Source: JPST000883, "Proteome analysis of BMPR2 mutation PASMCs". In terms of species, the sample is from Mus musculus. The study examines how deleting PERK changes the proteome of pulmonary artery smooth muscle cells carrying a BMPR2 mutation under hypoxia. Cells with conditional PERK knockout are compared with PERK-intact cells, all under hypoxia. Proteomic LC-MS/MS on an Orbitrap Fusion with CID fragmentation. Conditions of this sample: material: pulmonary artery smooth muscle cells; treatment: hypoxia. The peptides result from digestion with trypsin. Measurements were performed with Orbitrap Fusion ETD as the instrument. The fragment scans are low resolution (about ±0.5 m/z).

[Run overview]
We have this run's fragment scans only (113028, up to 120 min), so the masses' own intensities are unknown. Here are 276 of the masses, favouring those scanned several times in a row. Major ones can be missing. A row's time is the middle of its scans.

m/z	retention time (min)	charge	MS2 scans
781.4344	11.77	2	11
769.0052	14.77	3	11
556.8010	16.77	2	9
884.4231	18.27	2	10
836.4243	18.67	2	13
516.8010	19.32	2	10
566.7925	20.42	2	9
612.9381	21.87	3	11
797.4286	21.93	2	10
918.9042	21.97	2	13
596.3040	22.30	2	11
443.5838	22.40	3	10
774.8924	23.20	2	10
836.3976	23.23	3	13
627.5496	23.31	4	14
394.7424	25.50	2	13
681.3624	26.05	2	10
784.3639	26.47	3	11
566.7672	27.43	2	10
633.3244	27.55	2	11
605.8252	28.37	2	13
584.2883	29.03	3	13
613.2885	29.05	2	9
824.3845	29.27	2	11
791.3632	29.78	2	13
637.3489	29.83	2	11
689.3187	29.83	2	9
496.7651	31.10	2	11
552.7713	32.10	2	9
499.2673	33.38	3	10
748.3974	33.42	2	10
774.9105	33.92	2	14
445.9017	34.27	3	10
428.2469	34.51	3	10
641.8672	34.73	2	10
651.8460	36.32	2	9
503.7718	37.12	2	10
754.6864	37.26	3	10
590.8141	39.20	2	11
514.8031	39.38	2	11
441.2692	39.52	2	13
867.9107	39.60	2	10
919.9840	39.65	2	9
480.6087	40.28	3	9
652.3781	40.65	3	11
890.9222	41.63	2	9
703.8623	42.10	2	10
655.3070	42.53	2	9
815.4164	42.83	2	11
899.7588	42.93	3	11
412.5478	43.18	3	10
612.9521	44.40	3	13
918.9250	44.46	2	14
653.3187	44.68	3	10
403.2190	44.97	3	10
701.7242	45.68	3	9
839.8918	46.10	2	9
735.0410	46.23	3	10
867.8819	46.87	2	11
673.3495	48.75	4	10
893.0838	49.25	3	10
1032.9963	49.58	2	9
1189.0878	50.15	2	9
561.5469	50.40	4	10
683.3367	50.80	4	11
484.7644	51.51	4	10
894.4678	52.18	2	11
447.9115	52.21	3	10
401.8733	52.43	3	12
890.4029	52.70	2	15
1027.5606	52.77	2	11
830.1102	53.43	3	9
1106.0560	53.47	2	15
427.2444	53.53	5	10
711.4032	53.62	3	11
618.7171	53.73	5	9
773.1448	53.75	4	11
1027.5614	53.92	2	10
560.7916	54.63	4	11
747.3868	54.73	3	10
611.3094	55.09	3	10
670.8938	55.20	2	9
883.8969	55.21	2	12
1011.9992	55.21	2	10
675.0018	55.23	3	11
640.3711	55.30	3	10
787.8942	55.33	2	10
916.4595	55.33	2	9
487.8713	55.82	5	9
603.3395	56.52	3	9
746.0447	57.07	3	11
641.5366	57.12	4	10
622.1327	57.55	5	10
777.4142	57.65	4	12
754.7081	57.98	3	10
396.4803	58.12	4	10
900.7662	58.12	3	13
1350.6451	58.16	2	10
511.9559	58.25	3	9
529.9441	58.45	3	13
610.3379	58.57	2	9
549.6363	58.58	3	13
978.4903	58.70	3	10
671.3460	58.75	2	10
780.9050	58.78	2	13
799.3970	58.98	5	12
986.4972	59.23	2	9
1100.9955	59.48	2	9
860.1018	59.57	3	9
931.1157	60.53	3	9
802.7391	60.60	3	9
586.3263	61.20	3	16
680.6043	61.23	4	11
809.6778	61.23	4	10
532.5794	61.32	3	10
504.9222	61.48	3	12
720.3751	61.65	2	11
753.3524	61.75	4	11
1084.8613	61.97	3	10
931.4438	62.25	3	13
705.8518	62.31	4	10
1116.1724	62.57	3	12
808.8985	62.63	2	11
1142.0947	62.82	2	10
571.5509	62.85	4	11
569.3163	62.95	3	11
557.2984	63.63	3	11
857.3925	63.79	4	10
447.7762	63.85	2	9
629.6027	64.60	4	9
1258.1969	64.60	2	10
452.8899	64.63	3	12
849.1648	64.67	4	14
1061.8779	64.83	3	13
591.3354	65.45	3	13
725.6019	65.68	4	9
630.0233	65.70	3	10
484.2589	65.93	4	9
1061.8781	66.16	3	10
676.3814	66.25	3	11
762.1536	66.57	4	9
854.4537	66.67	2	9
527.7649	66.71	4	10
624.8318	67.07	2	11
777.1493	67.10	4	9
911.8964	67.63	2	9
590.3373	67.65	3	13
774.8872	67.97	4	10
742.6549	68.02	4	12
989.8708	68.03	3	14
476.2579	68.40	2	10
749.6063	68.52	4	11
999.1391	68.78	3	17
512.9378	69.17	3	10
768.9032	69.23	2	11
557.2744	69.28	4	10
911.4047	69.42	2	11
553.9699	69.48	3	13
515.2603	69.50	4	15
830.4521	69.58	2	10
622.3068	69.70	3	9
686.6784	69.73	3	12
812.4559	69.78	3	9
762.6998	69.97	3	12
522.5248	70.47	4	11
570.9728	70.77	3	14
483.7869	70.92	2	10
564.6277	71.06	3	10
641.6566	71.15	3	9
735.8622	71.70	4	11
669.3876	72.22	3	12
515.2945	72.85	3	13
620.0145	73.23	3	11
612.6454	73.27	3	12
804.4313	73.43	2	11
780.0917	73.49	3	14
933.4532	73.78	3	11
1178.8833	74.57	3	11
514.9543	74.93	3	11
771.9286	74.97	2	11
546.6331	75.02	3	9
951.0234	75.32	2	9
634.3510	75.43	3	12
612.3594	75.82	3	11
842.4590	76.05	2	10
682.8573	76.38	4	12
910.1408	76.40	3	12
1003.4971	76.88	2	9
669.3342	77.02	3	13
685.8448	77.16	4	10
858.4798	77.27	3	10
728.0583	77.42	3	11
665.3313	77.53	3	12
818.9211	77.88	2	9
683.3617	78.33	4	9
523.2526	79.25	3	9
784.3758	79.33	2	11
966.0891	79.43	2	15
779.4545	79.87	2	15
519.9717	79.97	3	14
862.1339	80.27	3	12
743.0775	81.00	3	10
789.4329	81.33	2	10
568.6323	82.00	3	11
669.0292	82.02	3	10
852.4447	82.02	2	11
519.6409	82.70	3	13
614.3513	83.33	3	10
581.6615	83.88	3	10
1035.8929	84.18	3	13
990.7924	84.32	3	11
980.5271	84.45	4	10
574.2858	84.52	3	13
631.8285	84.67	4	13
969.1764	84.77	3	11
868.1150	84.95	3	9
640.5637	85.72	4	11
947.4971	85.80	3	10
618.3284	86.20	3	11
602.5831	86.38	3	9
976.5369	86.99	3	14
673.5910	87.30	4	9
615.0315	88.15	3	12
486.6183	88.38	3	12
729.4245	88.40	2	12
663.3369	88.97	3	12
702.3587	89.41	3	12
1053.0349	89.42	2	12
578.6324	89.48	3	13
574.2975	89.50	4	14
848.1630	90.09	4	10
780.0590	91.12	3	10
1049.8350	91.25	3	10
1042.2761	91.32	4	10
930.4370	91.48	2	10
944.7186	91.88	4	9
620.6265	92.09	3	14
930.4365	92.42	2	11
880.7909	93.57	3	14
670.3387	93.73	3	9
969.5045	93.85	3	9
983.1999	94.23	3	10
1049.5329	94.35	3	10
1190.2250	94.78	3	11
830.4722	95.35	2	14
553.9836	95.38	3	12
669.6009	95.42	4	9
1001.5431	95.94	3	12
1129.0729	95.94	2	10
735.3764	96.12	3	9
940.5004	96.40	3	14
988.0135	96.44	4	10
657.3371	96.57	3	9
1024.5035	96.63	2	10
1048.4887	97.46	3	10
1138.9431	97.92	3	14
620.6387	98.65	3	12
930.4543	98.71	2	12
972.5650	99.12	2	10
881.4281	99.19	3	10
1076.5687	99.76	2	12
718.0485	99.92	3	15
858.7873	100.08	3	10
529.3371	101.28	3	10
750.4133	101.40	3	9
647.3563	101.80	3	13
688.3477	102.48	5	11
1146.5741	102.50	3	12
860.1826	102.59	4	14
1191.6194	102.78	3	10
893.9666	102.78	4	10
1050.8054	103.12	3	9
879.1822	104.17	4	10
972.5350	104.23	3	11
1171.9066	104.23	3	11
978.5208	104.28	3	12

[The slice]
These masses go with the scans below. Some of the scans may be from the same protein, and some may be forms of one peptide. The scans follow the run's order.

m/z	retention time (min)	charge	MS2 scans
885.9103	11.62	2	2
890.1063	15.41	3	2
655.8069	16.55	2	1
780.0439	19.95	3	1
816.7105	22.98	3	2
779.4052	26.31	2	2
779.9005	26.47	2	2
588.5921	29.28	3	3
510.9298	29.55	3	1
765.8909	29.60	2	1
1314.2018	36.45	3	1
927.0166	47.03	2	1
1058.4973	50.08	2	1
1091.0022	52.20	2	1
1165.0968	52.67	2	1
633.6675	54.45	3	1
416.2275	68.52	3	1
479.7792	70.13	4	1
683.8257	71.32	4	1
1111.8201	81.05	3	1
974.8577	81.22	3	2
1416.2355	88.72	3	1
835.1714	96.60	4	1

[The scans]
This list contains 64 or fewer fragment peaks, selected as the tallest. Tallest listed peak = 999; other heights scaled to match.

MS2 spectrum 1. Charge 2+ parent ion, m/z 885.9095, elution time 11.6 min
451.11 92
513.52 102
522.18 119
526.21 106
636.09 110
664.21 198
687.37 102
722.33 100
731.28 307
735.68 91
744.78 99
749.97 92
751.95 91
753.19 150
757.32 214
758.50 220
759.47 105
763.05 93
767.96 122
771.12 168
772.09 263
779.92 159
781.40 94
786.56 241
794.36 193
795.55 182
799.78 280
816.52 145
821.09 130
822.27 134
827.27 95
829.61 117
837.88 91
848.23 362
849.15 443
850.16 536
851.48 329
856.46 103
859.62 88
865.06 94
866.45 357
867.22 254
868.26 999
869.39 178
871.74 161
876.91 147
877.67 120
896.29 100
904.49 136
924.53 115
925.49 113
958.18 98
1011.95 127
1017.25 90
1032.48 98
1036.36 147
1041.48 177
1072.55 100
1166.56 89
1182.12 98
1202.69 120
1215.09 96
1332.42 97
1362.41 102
Leading candidate: LAHSAEMYHYQHQR (fairly confident)
Identified fragments:
b7-18	722.33
y5	731.28
y13^2	829.61
y6-17	851.48
y6	868.26
y6+i	869.39
precursor-18^2	876.91
y10	1362.41

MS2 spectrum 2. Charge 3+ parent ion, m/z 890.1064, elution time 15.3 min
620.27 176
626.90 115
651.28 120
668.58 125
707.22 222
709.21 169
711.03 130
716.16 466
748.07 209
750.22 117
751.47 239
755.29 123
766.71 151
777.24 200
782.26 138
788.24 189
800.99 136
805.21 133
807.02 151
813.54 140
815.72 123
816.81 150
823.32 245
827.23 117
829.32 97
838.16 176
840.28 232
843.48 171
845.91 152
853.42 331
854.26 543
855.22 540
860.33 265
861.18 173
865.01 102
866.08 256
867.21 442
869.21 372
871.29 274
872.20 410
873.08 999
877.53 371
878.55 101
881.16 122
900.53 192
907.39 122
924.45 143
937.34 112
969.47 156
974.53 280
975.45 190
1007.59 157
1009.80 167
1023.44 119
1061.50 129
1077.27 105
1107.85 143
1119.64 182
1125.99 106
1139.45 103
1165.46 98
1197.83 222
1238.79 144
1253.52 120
Leading candidate: ANQHTVKEDAGSPSQGSPETMQLKK (confident)
Identified fragments:
b6	651.28
b13^2	668.58
y13^2	716.16
y15^2	788.24
y16^2	823.32
y7	877.53
y7+i	878.55
y17^2	881.16
y8	974.53
y8+i	975.45
y19^2	1009.80
b9	1023.44
y9	1061.50
b21^2	1077.27
b23^2	1197.83

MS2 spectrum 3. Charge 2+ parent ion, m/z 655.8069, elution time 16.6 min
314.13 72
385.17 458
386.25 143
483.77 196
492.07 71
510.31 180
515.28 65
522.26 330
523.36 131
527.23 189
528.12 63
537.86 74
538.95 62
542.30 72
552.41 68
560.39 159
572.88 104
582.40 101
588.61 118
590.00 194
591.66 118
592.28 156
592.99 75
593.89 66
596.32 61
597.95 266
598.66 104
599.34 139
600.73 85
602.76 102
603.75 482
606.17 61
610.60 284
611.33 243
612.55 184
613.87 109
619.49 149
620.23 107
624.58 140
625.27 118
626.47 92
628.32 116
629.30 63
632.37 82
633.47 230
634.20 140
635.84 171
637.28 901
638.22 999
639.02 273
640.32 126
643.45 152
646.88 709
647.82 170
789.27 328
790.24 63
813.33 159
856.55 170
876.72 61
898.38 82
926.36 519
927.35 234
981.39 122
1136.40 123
Leading candidate: GATDFC[+57.0215]HHPLR (confident)
Identified fragments:
y3	385.17
y3+i	386.25
y7^2	483.77
b5	492.07
y4	522.26
y4+i	523.36
b6-18	634.20
precursor-18^2	646.88
b7	789.27
b7+i	790.24
b8	926.36
b8+i	927.35
b10	1136.40

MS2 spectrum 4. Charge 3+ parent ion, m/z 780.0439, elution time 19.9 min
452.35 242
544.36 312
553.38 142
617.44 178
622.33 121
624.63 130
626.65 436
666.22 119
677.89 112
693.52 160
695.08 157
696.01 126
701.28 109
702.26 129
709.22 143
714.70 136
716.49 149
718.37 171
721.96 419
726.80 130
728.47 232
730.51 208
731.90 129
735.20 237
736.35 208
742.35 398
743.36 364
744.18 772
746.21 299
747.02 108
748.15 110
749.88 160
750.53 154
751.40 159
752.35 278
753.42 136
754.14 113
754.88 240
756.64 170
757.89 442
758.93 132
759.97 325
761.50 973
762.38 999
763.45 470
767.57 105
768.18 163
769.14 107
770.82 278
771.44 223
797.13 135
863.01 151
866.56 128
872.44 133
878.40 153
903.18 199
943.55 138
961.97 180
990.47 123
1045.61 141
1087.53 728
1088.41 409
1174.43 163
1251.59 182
Leading candidate: QAAARDPPAGASASPSPPLSSC[+57.0215]SR (fairly confident)
Identified fragments:
y8^2	452.35
y10^2	544.36
b14-18^2	617.44
b14^2	626.65
y14^2	702.26
y6	709.22
b16^2	718.37
b9	878.40
y9	990.47
y10	1087.53
y10+i	1088.41
y11	1174.43
b14	1251.59

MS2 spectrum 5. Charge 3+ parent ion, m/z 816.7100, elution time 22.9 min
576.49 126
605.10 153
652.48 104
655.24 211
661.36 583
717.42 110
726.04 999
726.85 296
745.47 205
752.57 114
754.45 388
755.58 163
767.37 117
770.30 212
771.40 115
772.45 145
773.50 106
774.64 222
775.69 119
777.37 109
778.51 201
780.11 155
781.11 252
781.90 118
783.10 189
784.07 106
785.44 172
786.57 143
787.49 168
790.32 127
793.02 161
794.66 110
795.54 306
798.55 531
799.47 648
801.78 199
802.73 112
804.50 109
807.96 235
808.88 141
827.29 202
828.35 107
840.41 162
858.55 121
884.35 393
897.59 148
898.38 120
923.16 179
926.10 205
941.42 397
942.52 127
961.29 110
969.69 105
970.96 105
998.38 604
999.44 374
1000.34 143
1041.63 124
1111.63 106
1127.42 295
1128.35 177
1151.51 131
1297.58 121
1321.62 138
Leading candidate: NPRPPSSQSAEGLEGGGGN[+0.9840]GSANVHA (fairly confident)
Identified fragments:
y7	655.24
b13^2	661.36
b14^2	726.04
b15-18^2	745.47
b15^2	754.45
y8	770.30
y8+i	771.40
b16^2	783.10
y18^2	793.02
y9	827.29
y9+i	828.35
y10	884.35
b19^2	897.59
b20^2	926.10
y11	941.42
y11+i	942.52
y12	998.38
y12+i	999.44
b24^2	1111.63
y13	1127.42
y13+i	1128.35
b11	1151.51
y15	1297.58
b13	1321.62

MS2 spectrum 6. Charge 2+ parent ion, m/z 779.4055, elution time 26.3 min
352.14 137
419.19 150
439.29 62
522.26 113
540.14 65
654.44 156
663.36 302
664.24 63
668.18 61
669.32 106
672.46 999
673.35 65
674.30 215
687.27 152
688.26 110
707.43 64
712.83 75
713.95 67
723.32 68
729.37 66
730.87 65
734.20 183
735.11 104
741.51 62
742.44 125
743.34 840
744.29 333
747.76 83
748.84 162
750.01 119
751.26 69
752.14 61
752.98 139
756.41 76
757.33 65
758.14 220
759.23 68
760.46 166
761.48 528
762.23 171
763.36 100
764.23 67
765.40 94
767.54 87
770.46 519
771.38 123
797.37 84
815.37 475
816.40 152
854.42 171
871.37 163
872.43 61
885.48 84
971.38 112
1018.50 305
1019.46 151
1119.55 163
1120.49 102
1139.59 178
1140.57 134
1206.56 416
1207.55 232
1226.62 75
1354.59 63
Leading candidate: TLHSTFQPNISQGK (confident)
Identified fragments:
b3	352.14
y4	419.19
b4	439.29
b5-18	522.26
b5	540.14
y12-18^2	663.36
b6-18	669.32
y12^2	672.46
b6	687.27
y13^2	729.37
y7	743.34
y7+i	744.29
precursor-18^2	770.46
b7-18	797.37
b7	815.37
b7+i	816.40
y8-17	854.42
y8	871.37
y8+i	872.43
y9	1018.50
y9+i	1019.46
y10	1119.55
y10+i	1120.49
b10	1139.59
b10+i	1140.57
y11	1206.56
y11+i	1207.55
b11	1226.62
b12	1354.59

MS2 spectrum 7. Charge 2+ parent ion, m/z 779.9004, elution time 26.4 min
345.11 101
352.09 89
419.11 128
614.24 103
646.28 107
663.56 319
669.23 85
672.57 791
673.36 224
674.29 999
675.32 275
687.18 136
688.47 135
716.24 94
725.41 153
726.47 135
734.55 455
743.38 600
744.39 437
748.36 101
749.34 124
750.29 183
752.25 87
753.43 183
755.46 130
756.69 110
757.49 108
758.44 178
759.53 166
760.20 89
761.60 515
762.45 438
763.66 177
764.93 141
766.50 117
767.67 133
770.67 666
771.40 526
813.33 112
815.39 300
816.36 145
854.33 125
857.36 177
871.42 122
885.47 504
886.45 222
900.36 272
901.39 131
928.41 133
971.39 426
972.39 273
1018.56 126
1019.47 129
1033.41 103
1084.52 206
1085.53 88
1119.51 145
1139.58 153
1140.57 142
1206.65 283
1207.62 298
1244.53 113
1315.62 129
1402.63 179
Leading candidate: TLHSTFQPNISQGK with an M+1 precursor (fairly confident)
Identified fragments:
b3	352.09
y4	419.11
y6	646.28
b6-18	669.23
y12^2	672.57
b6	687.18
y7-18	725.41
y7	743.38
precursor-18^2	770.67
b7	815.39
b7+i	816.36
y8-17	854.33
y8	871.42
y9	1018.56
y10	1119.51
b10	1139.58
y11	1206.65

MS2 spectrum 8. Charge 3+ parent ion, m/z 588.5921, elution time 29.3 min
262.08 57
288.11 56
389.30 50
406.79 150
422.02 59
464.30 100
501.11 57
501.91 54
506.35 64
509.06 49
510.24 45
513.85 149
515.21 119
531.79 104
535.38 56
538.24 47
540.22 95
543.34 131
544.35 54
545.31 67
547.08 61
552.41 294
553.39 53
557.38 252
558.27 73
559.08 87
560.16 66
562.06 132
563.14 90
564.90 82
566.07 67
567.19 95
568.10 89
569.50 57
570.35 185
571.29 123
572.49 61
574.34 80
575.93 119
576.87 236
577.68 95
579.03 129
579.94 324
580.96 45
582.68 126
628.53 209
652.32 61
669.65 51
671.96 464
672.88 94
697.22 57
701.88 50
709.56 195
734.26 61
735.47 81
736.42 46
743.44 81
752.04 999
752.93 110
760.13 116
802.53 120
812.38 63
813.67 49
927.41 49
Leading candidate: C[+57.0215]TC[+57.0215]SAASVDC[+57.0215]HGLGLR (confident)
Identified fragments:
b2	262.08
y2	288.11
y7^2	406.79
b3	422.02
y8^2	464.30
b4	509.06
y9^2	513.85
y5	515.21
y10^2	557.38
b5	579.94
b5+i	580.96
precursor-18^3	582.68
y12^2	628.53
y6	652.32
y13^2	671.96
y14^2	752.04
y15^2	802.53
y7	812.38
y8	927.41

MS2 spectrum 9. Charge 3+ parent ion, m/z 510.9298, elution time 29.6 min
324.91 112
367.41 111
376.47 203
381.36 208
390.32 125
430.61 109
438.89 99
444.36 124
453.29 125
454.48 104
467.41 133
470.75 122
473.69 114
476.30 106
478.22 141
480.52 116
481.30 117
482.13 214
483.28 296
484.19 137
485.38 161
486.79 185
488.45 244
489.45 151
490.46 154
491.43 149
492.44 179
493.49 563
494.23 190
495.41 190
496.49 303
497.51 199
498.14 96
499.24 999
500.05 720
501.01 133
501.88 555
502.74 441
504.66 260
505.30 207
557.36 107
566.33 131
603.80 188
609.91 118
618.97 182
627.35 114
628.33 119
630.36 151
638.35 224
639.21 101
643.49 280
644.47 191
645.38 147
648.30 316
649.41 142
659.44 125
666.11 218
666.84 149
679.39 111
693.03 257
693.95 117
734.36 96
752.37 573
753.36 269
Leading candidate: RLYQSMNSQYLK (fairly confident)
Identified fragments:
b6^2	390.32
y5	638.35
y5+i	639.21
b5	648.30
b5+i	649.41
b11^2	693.03
y6	752.37
y6+i	753.36

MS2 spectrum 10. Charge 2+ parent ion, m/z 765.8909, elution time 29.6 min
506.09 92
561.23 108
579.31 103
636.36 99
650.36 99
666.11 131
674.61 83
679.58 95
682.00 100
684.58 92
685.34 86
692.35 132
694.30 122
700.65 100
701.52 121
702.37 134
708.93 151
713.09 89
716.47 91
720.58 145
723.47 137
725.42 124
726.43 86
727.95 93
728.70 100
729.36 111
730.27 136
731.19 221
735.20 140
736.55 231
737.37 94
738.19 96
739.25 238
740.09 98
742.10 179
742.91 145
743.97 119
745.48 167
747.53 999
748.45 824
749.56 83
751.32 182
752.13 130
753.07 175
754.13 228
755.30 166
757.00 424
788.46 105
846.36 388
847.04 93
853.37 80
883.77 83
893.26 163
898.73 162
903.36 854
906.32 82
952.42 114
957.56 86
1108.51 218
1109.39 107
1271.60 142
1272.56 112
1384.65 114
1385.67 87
Leading candidate: RLYQSMNSQYLK (fairly confident)
Identified fragments:
b4	561.23
precursor-18^2	757.00
b7	893.26
y8-18 or a8	952.42
b9	1108.51
b9+i	1109.39
b10	1271.60
b10+i	1272.56
b11	1384.65
b11+i	1385.67

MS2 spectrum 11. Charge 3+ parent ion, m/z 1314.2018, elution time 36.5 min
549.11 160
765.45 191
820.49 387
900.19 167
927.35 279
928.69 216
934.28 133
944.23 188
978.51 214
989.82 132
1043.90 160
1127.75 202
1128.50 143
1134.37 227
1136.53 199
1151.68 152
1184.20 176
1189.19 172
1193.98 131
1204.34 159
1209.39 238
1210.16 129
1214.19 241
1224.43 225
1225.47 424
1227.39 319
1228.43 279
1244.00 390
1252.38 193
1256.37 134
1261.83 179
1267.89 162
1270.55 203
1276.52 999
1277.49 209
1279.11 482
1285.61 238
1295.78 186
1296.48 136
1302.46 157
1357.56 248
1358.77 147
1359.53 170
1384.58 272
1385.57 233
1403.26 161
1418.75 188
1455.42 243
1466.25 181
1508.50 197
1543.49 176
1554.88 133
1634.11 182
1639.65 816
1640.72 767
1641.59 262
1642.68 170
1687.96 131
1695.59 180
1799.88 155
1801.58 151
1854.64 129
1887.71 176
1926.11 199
Leading candidate: EYVC[+57.0215]PGPHSEAPAC[+57.0215]NANSLSC[+57.0215]PSAC[+57.0215]SC[+57.0215]SNNIVDC[+57.0215]R (fairly confident)
Identified fragments:
y4	549.11
y14^2	820.49
y18^2	1043.90
y20^2	1136.53
b21^2	1151.68
y21^2	1193.98
b11-18	1209.39
y10	1224.43
b11	1227.39
b11+i	1228.43
b23^2	1244.00
b24^2	1279.11
a12	1296.48
y24^2	1357.56
b25^2	1359.53
y11	1384.58
y11+i	1385.57
y12	1455.42
y14	1639.65
y14+i	1640.72
y31^2	1695.59
y15	1799.88
b17	1854.64

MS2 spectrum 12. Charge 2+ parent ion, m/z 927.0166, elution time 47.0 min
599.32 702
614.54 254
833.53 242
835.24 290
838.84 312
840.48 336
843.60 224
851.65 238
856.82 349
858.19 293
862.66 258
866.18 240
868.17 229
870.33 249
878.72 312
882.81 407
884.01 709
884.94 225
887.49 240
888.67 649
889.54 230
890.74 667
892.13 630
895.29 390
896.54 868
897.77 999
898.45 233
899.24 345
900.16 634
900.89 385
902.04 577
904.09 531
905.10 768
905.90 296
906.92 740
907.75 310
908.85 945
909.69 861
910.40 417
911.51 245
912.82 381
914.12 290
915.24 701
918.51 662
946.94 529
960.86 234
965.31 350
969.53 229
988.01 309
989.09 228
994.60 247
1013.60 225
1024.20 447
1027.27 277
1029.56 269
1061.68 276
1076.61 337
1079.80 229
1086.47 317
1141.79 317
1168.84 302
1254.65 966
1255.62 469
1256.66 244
Leading candidate: LTRLDLSENQIQGIPR (tentative)
Identified fragments:
b5	599.32
y10	1141.79
y11	1254.65
y11+i	1255.62

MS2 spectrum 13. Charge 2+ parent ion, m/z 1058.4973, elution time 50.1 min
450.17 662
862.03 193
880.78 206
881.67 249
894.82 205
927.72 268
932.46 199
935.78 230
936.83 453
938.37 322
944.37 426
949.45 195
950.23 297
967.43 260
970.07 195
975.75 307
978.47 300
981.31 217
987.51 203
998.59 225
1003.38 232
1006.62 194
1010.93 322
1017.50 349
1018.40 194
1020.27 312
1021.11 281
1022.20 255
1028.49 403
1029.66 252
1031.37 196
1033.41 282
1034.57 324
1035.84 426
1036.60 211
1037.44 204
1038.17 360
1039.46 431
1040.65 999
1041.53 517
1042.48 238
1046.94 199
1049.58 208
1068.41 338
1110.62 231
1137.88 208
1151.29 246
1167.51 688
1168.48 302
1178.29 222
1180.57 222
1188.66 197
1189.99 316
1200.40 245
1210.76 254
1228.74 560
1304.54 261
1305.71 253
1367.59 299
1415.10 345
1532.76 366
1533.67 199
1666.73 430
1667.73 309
Leading candidate: NLQLDNNHISC[+57.0215]IEDGAFR (fairly confident)
Identified fragments:
y4	450.17
b8-17	932.46
b8	949.45
y8	967.43
precursor-18^2	1049.58
y10	1167.51
y10+i	1168.48
y11	1304.54
y11+i	1305.71
y13	1532.76
b14	1666.73
b14+i	1667.73

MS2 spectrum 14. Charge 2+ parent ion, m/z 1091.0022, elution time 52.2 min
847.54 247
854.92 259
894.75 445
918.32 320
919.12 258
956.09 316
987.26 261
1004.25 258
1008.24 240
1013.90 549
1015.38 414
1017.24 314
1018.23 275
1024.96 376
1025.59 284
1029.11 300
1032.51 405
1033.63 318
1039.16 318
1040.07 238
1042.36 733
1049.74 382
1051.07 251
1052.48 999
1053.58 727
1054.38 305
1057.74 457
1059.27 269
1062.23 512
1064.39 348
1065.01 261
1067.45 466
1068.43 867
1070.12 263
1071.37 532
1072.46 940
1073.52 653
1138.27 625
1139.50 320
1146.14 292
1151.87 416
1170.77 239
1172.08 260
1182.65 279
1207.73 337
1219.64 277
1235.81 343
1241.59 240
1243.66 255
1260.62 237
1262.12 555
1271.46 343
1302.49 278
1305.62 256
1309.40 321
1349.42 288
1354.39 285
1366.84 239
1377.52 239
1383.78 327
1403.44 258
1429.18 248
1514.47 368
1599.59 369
Leading candidate: KYVFQC[+57.0215]TDGSSFVEEVER with an M+1 precursor (tentative)
Identified fragments:
b8	1042.36
y10	1138.27
y12	1354.39
b12-17	1403.44
y13	1514.47

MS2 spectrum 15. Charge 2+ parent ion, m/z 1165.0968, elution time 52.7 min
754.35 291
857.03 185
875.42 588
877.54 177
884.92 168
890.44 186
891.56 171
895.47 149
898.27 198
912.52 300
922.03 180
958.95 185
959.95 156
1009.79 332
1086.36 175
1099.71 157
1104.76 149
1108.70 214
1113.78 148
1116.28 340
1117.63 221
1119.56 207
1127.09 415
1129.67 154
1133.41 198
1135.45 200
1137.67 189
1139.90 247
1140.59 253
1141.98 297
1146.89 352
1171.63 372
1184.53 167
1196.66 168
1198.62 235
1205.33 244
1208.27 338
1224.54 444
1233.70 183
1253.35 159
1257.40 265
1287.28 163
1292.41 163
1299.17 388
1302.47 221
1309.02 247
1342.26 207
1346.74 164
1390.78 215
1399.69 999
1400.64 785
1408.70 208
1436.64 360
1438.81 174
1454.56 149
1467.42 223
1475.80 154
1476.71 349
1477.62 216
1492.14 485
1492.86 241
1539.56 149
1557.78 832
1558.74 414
Leading candidate: WTNLGTVGTPMPAQPSTVSSGLK (tentative)
Identified fragments:
b7-18	754.35
y9	875.42
b9-18	912.52
b11-18	1140.59
y12	1171.63
y13	1302.47
y14	1399.69
y14+i	1400.64
b14-18	1436.64
b14	1454.56
y16	1557.78
y16+i	1558.74

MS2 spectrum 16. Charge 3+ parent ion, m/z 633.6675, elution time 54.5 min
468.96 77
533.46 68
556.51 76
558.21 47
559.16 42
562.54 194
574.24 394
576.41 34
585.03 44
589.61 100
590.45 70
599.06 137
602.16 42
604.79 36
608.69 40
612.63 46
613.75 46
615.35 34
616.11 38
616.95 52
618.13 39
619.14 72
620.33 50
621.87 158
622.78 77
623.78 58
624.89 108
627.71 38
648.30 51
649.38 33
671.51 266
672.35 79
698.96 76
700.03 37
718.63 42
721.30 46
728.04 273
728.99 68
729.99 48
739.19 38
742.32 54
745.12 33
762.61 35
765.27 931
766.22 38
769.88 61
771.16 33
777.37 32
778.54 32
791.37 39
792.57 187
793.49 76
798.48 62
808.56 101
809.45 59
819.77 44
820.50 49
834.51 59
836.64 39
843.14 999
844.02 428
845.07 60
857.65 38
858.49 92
Leading candidate: DVTELYLEGNHLTAVPK (confident)
Identified fragments:
b5	558.21
y15^3	562.54
y12^2	671.51
b6	721.30
y13^2	728.04
y7	765.27
y7+i	766.22
y14^2	792.57
y15^2	843.14

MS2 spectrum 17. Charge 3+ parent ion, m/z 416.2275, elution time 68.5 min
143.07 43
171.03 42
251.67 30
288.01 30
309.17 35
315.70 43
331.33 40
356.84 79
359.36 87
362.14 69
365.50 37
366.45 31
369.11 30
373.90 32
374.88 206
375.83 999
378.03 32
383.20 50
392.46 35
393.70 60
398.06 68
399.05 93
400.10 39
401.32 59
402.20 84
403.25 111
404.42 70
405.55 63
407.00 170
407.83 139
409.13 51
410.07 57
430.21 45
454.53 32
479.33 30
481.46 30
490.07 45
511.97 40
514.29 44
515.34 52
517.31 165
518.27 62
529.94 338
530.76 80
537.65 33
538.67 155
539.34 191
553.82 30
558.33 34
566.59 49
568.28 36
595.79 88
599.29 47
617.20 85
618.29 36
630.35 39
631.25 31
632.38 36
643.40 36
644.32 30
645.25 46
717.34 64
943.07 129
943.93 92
Leading candidate: GIDPFSLDALAK (confident)
Identified fragments:
a2	143.07
b2	171.03
b6^2	309.17
y6^2	315.70
y7^2	359.36
b4	383.20
y4	402.20
y5	517.31
y5+i	518.27
y10-18^2	529.94
y10^2	538.67
y11^2	595.79
b6	617.20
b6+i	618.29
y6	630.35
y7	717.34

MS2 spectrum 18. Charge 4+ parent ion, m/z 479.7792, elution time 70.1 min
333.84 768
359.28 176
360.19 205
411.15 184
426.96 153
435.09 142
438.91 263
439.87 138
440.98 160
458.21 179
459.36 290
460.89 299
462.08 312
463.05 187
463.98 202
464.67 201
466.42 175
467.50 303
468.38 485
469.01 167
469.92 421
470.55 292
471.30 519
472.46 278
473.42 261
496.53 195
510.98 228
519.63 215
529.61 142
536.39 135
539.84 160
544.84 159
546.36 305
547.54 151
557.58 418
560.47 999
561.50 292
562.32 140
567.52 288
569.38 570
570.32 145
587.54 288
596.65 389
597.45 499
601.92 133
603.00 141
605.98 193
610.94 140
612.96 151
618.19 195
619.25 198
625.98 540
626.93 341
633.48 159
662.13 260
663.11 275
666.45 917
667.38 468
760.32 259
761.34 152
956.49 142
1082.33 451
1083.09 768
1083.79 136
Leading candidate: VFLPKEELYMPPLVIK (confident)
Identified fragments:
y6^2	333.84
y3	359.28
b3	360.19
b8-18^2	469.92
y14^3	557.58
b9^2	560.47
y5	569.38
y5+i	570.32
y10^2	601.92
b10^2	625.98
y6	666.45
y6+i	667.38
b8	956.49

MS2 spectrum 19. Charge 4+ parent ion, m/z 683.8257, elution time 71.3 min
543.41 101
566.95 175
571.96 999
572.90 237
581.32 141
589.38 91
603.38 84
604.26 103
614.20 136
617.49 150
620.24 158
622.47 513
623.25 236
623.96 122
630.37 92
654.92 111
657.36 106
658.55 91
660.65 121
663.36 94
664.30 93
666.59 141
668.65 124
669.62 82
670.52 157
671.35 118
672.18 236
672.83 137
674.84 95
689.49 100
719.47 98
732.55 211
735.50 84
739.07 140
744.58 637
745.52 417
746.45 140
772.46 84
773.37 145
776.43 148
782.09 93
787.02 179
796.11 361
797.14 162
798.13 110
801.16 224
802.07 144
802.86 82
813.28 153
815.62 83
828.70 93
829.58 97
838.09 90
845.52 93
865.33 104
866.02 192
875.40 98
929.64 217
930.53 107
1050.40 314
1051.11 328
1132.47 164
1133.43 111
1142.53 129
Leading candidate: EGAFDGAAGVQELMLTGNQLETMHGR (fairly confident)
Identified fragments:
y10^2	571.96
y11^2	622.47
y13^2	744.58
b9	776.43
b16^2	796.11
y14^2	801.16
y15^2	865.33
b10	875.40
y16^2	929.64
b12	1132.47
b12+i	1133.43
y10	1142.53

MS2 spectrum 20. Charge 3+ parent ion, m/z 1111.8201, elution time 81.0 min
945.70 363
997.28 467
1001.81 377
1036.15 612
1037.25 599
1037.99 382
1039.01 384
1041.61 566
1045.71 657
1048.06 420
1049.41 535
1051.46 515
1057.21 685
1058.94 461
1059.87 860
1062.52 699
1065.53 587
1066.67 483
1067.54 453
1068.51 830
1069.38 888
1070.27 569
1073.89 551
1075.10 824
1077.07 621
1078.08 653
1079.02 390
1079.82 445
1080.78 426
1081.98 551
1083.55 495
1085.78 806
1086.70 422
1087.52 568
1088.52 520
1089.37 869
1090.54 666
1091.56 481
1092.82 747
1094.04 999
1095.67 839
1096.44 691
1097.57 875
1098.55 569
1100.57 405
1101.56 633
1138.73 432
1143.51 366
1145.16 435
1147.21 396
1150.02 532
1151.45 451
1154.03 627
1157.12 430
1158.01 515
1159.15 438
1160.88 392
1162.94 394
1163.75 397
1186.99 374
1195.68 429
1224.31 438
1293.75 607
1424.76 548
Leading candidate: SGDLIFDPVTAFDSGEYYC[+57.0215]QAQNGYGTAMR (tentative)
Identified fragments:
y9	997.28
y18^2	1036.15
y10	1068.51
y20^2	1145.16
y21^2	1195.68
y23^2	1293.75
y25^2	1424.76

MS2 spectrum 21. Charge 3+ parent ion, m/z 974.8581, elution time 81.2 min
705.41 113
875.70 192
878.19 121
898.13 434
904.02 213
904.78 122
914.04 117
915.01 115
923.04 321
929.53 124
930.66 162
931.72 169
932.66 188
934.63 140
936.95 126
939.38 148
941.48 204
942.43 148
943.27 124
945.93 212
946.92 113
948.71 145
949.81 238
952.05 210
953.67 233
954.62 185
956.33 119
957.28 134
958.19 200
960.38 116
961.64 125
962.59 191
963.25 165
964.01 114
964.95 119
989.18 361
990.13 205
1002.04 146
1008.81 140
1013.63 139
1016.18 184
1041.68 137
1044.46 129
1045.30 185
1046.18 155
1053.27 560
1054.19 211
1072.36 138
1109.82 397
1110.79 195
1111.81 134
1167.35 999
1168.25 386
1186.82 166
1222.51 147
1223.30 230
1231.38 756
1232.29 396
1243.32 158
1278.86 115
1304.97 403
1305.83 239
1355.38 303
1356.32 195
Leading candidate: VNTFQDLQNLNLLSLYDNKLQTISK (fairly confident)
Identified fragments:
b6 or y12^2	705.41
y15^2	875.70
y17^2	989.18
y18^2	1053.27
y19^2	1109.82
y20^2	1167.35
y21^2	1231.38
y22^2	1304.97
y23^2	1355.38

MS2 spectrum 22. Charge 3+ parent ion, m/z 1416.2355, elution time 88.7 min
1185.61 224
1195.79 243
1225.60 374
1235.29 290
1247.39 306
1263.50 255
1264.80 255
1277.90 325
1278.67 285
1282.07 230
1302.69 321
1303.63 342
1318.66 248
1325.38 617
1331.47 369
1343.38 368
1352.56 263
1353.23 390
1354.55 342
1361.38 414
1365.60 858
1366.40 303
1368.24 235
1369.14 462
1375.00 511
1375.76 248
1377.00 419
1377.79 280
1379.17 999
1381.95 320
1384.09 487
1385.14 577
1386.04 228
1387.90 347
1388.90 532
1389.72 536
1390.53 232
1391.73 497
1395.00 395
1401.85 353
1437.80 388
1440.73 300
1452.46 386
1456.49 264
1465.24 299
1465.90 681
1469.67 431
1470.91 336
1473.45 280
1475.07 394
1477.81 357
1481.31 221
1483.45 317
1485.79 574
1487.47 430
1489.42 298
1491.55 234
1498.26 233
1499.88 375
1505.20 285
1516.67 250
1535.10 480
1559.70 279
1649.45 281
Leading candidate: not identified

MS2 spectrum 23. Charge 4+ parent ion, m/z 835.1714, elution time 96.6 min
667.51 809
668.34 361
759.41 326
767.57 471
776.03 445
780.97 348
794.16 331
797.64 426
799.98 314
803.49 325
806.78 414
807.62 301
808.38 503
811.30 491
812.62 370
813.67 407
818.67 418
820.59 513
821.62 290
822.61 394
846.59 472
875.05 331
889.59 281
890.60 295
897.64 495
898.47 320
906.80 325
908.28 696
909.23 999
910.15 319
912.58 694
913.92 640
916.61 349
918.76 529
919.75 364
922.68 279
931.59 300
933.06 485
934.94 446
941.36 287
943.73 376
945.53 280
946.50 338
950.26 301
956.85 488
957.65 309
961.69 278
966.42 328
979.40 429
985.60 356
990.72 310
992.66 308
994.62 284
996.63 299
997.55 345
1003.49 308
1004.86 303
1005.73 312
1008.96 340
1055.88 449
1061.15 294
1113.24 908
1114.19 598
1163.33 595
Leading candidate: EGALDLSGLSAVDTSQLFSIPKDFWEQEVR (fairly confident)
Identified fragments:
y6	846.59
b19^2	946.50
y15^2	961.69
y17^2	1055.88
y18^2	1113.24

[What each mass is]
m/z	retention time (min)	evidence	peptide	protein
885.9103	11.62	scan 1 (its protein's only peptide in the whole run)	LAHSAEMYHYQHQR	Npdc1 (rests on one peptide)
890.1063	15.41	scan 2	ANQHTVKEDAGSPSQGSPETMQLKK	Slc7a6
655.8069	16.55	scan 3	GATDFC[+57.0215]HHPLR	Sts
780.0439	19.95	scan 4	QAAARDPPAGASASPSPPLSSC[+57.0215]SR	Pkd2
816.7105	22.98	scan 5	NPRPPSSQSAEGLEGGGGN[+0.9840]GSANVHA	Pkd2
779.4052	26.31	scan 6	TLHSTFQPNISQGK	Myof
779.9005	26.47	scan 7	TLHSTFQPNISQGK with an M+1 precursor	Myof
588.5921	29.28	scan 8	C[+57.0215]TC[+57.0215]SAASVDC[+57.0215]HGLGLR	Slit3
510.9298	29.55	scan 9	RLYQSMNSQYLK	Ctsa
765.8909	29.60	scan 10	RLYQSMNSQYLK	Ctsa
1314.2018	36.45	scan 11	EYVC[+57.0215]PGPHSEAPAC[+57.0215]NANSLSC[+57.0215]PSAC[+57.0215]SC[+57.0215]SNNIVDC[+57.0215]R	Slit3
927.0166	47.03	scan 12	LTRLDLSENQIQGIPR (uncertain)	Slit3, if the peptide is right
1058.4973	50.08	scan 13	NLQLDNNHISC[+57.0215]IEDGAFR	Slit3
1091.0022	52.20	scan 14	KYVFQC[+57.0215]TDGSSFVEEVER with an M+1 precursor (uncertain)	Slit3, if the peptide is right
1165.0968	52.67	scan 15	WTNLGTVGTPMPAQPSTVSSGLK (uncertain)	Apbb1ip, if the peptide is right
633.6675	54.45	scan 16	DVTELYLEGNHLTAVPK	Slit3
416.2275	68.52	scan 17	GIDPFSLDALAK	Cct6a
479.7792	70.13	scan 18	VFLPKEELYMPPLVIK	Myof
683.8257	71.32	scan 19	EGAFDGAAGVQELMLTGNQLETMHGR	Slit3
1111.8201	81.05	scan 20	SGDLIFDPVTAFDSGEYYC[+57.0215]QAQNGYGTAMR (uncertain)	F11r, if the peptide is right
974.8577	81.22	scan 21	VNTFQDLQNLNLLSLYDNKLQTISK	Slit3
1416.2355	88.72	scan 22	not assigned	-
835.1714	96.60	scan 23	EGALDLSGLSAVDTSQLFSIPKDFWEQEVR	Pck2

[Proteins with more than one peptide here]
- Scans 4 and 5: 2 peptides of Polycystin-2 (Pkd2, O35245). These scans cover residues 57-80 and 941-966 of its 966 residues.
- Scans 6, 7 and 18: 2 peptides of Myoferlin (Myof, Q69ZN7). These scans cover residues 1348-1363 and 1733-1746 of its 2048 residues.
- Scans 8, 11, 13, 16, 19 and 21: 6 peptides of Slit homolog 3 protein (Slit3, Q9WVB4). These scans cover residues 38-53, 161-178, 260-294, 396-420, 574-599 and 753-769 of its 1523 residues. Scans 12 and 14 may belong here too.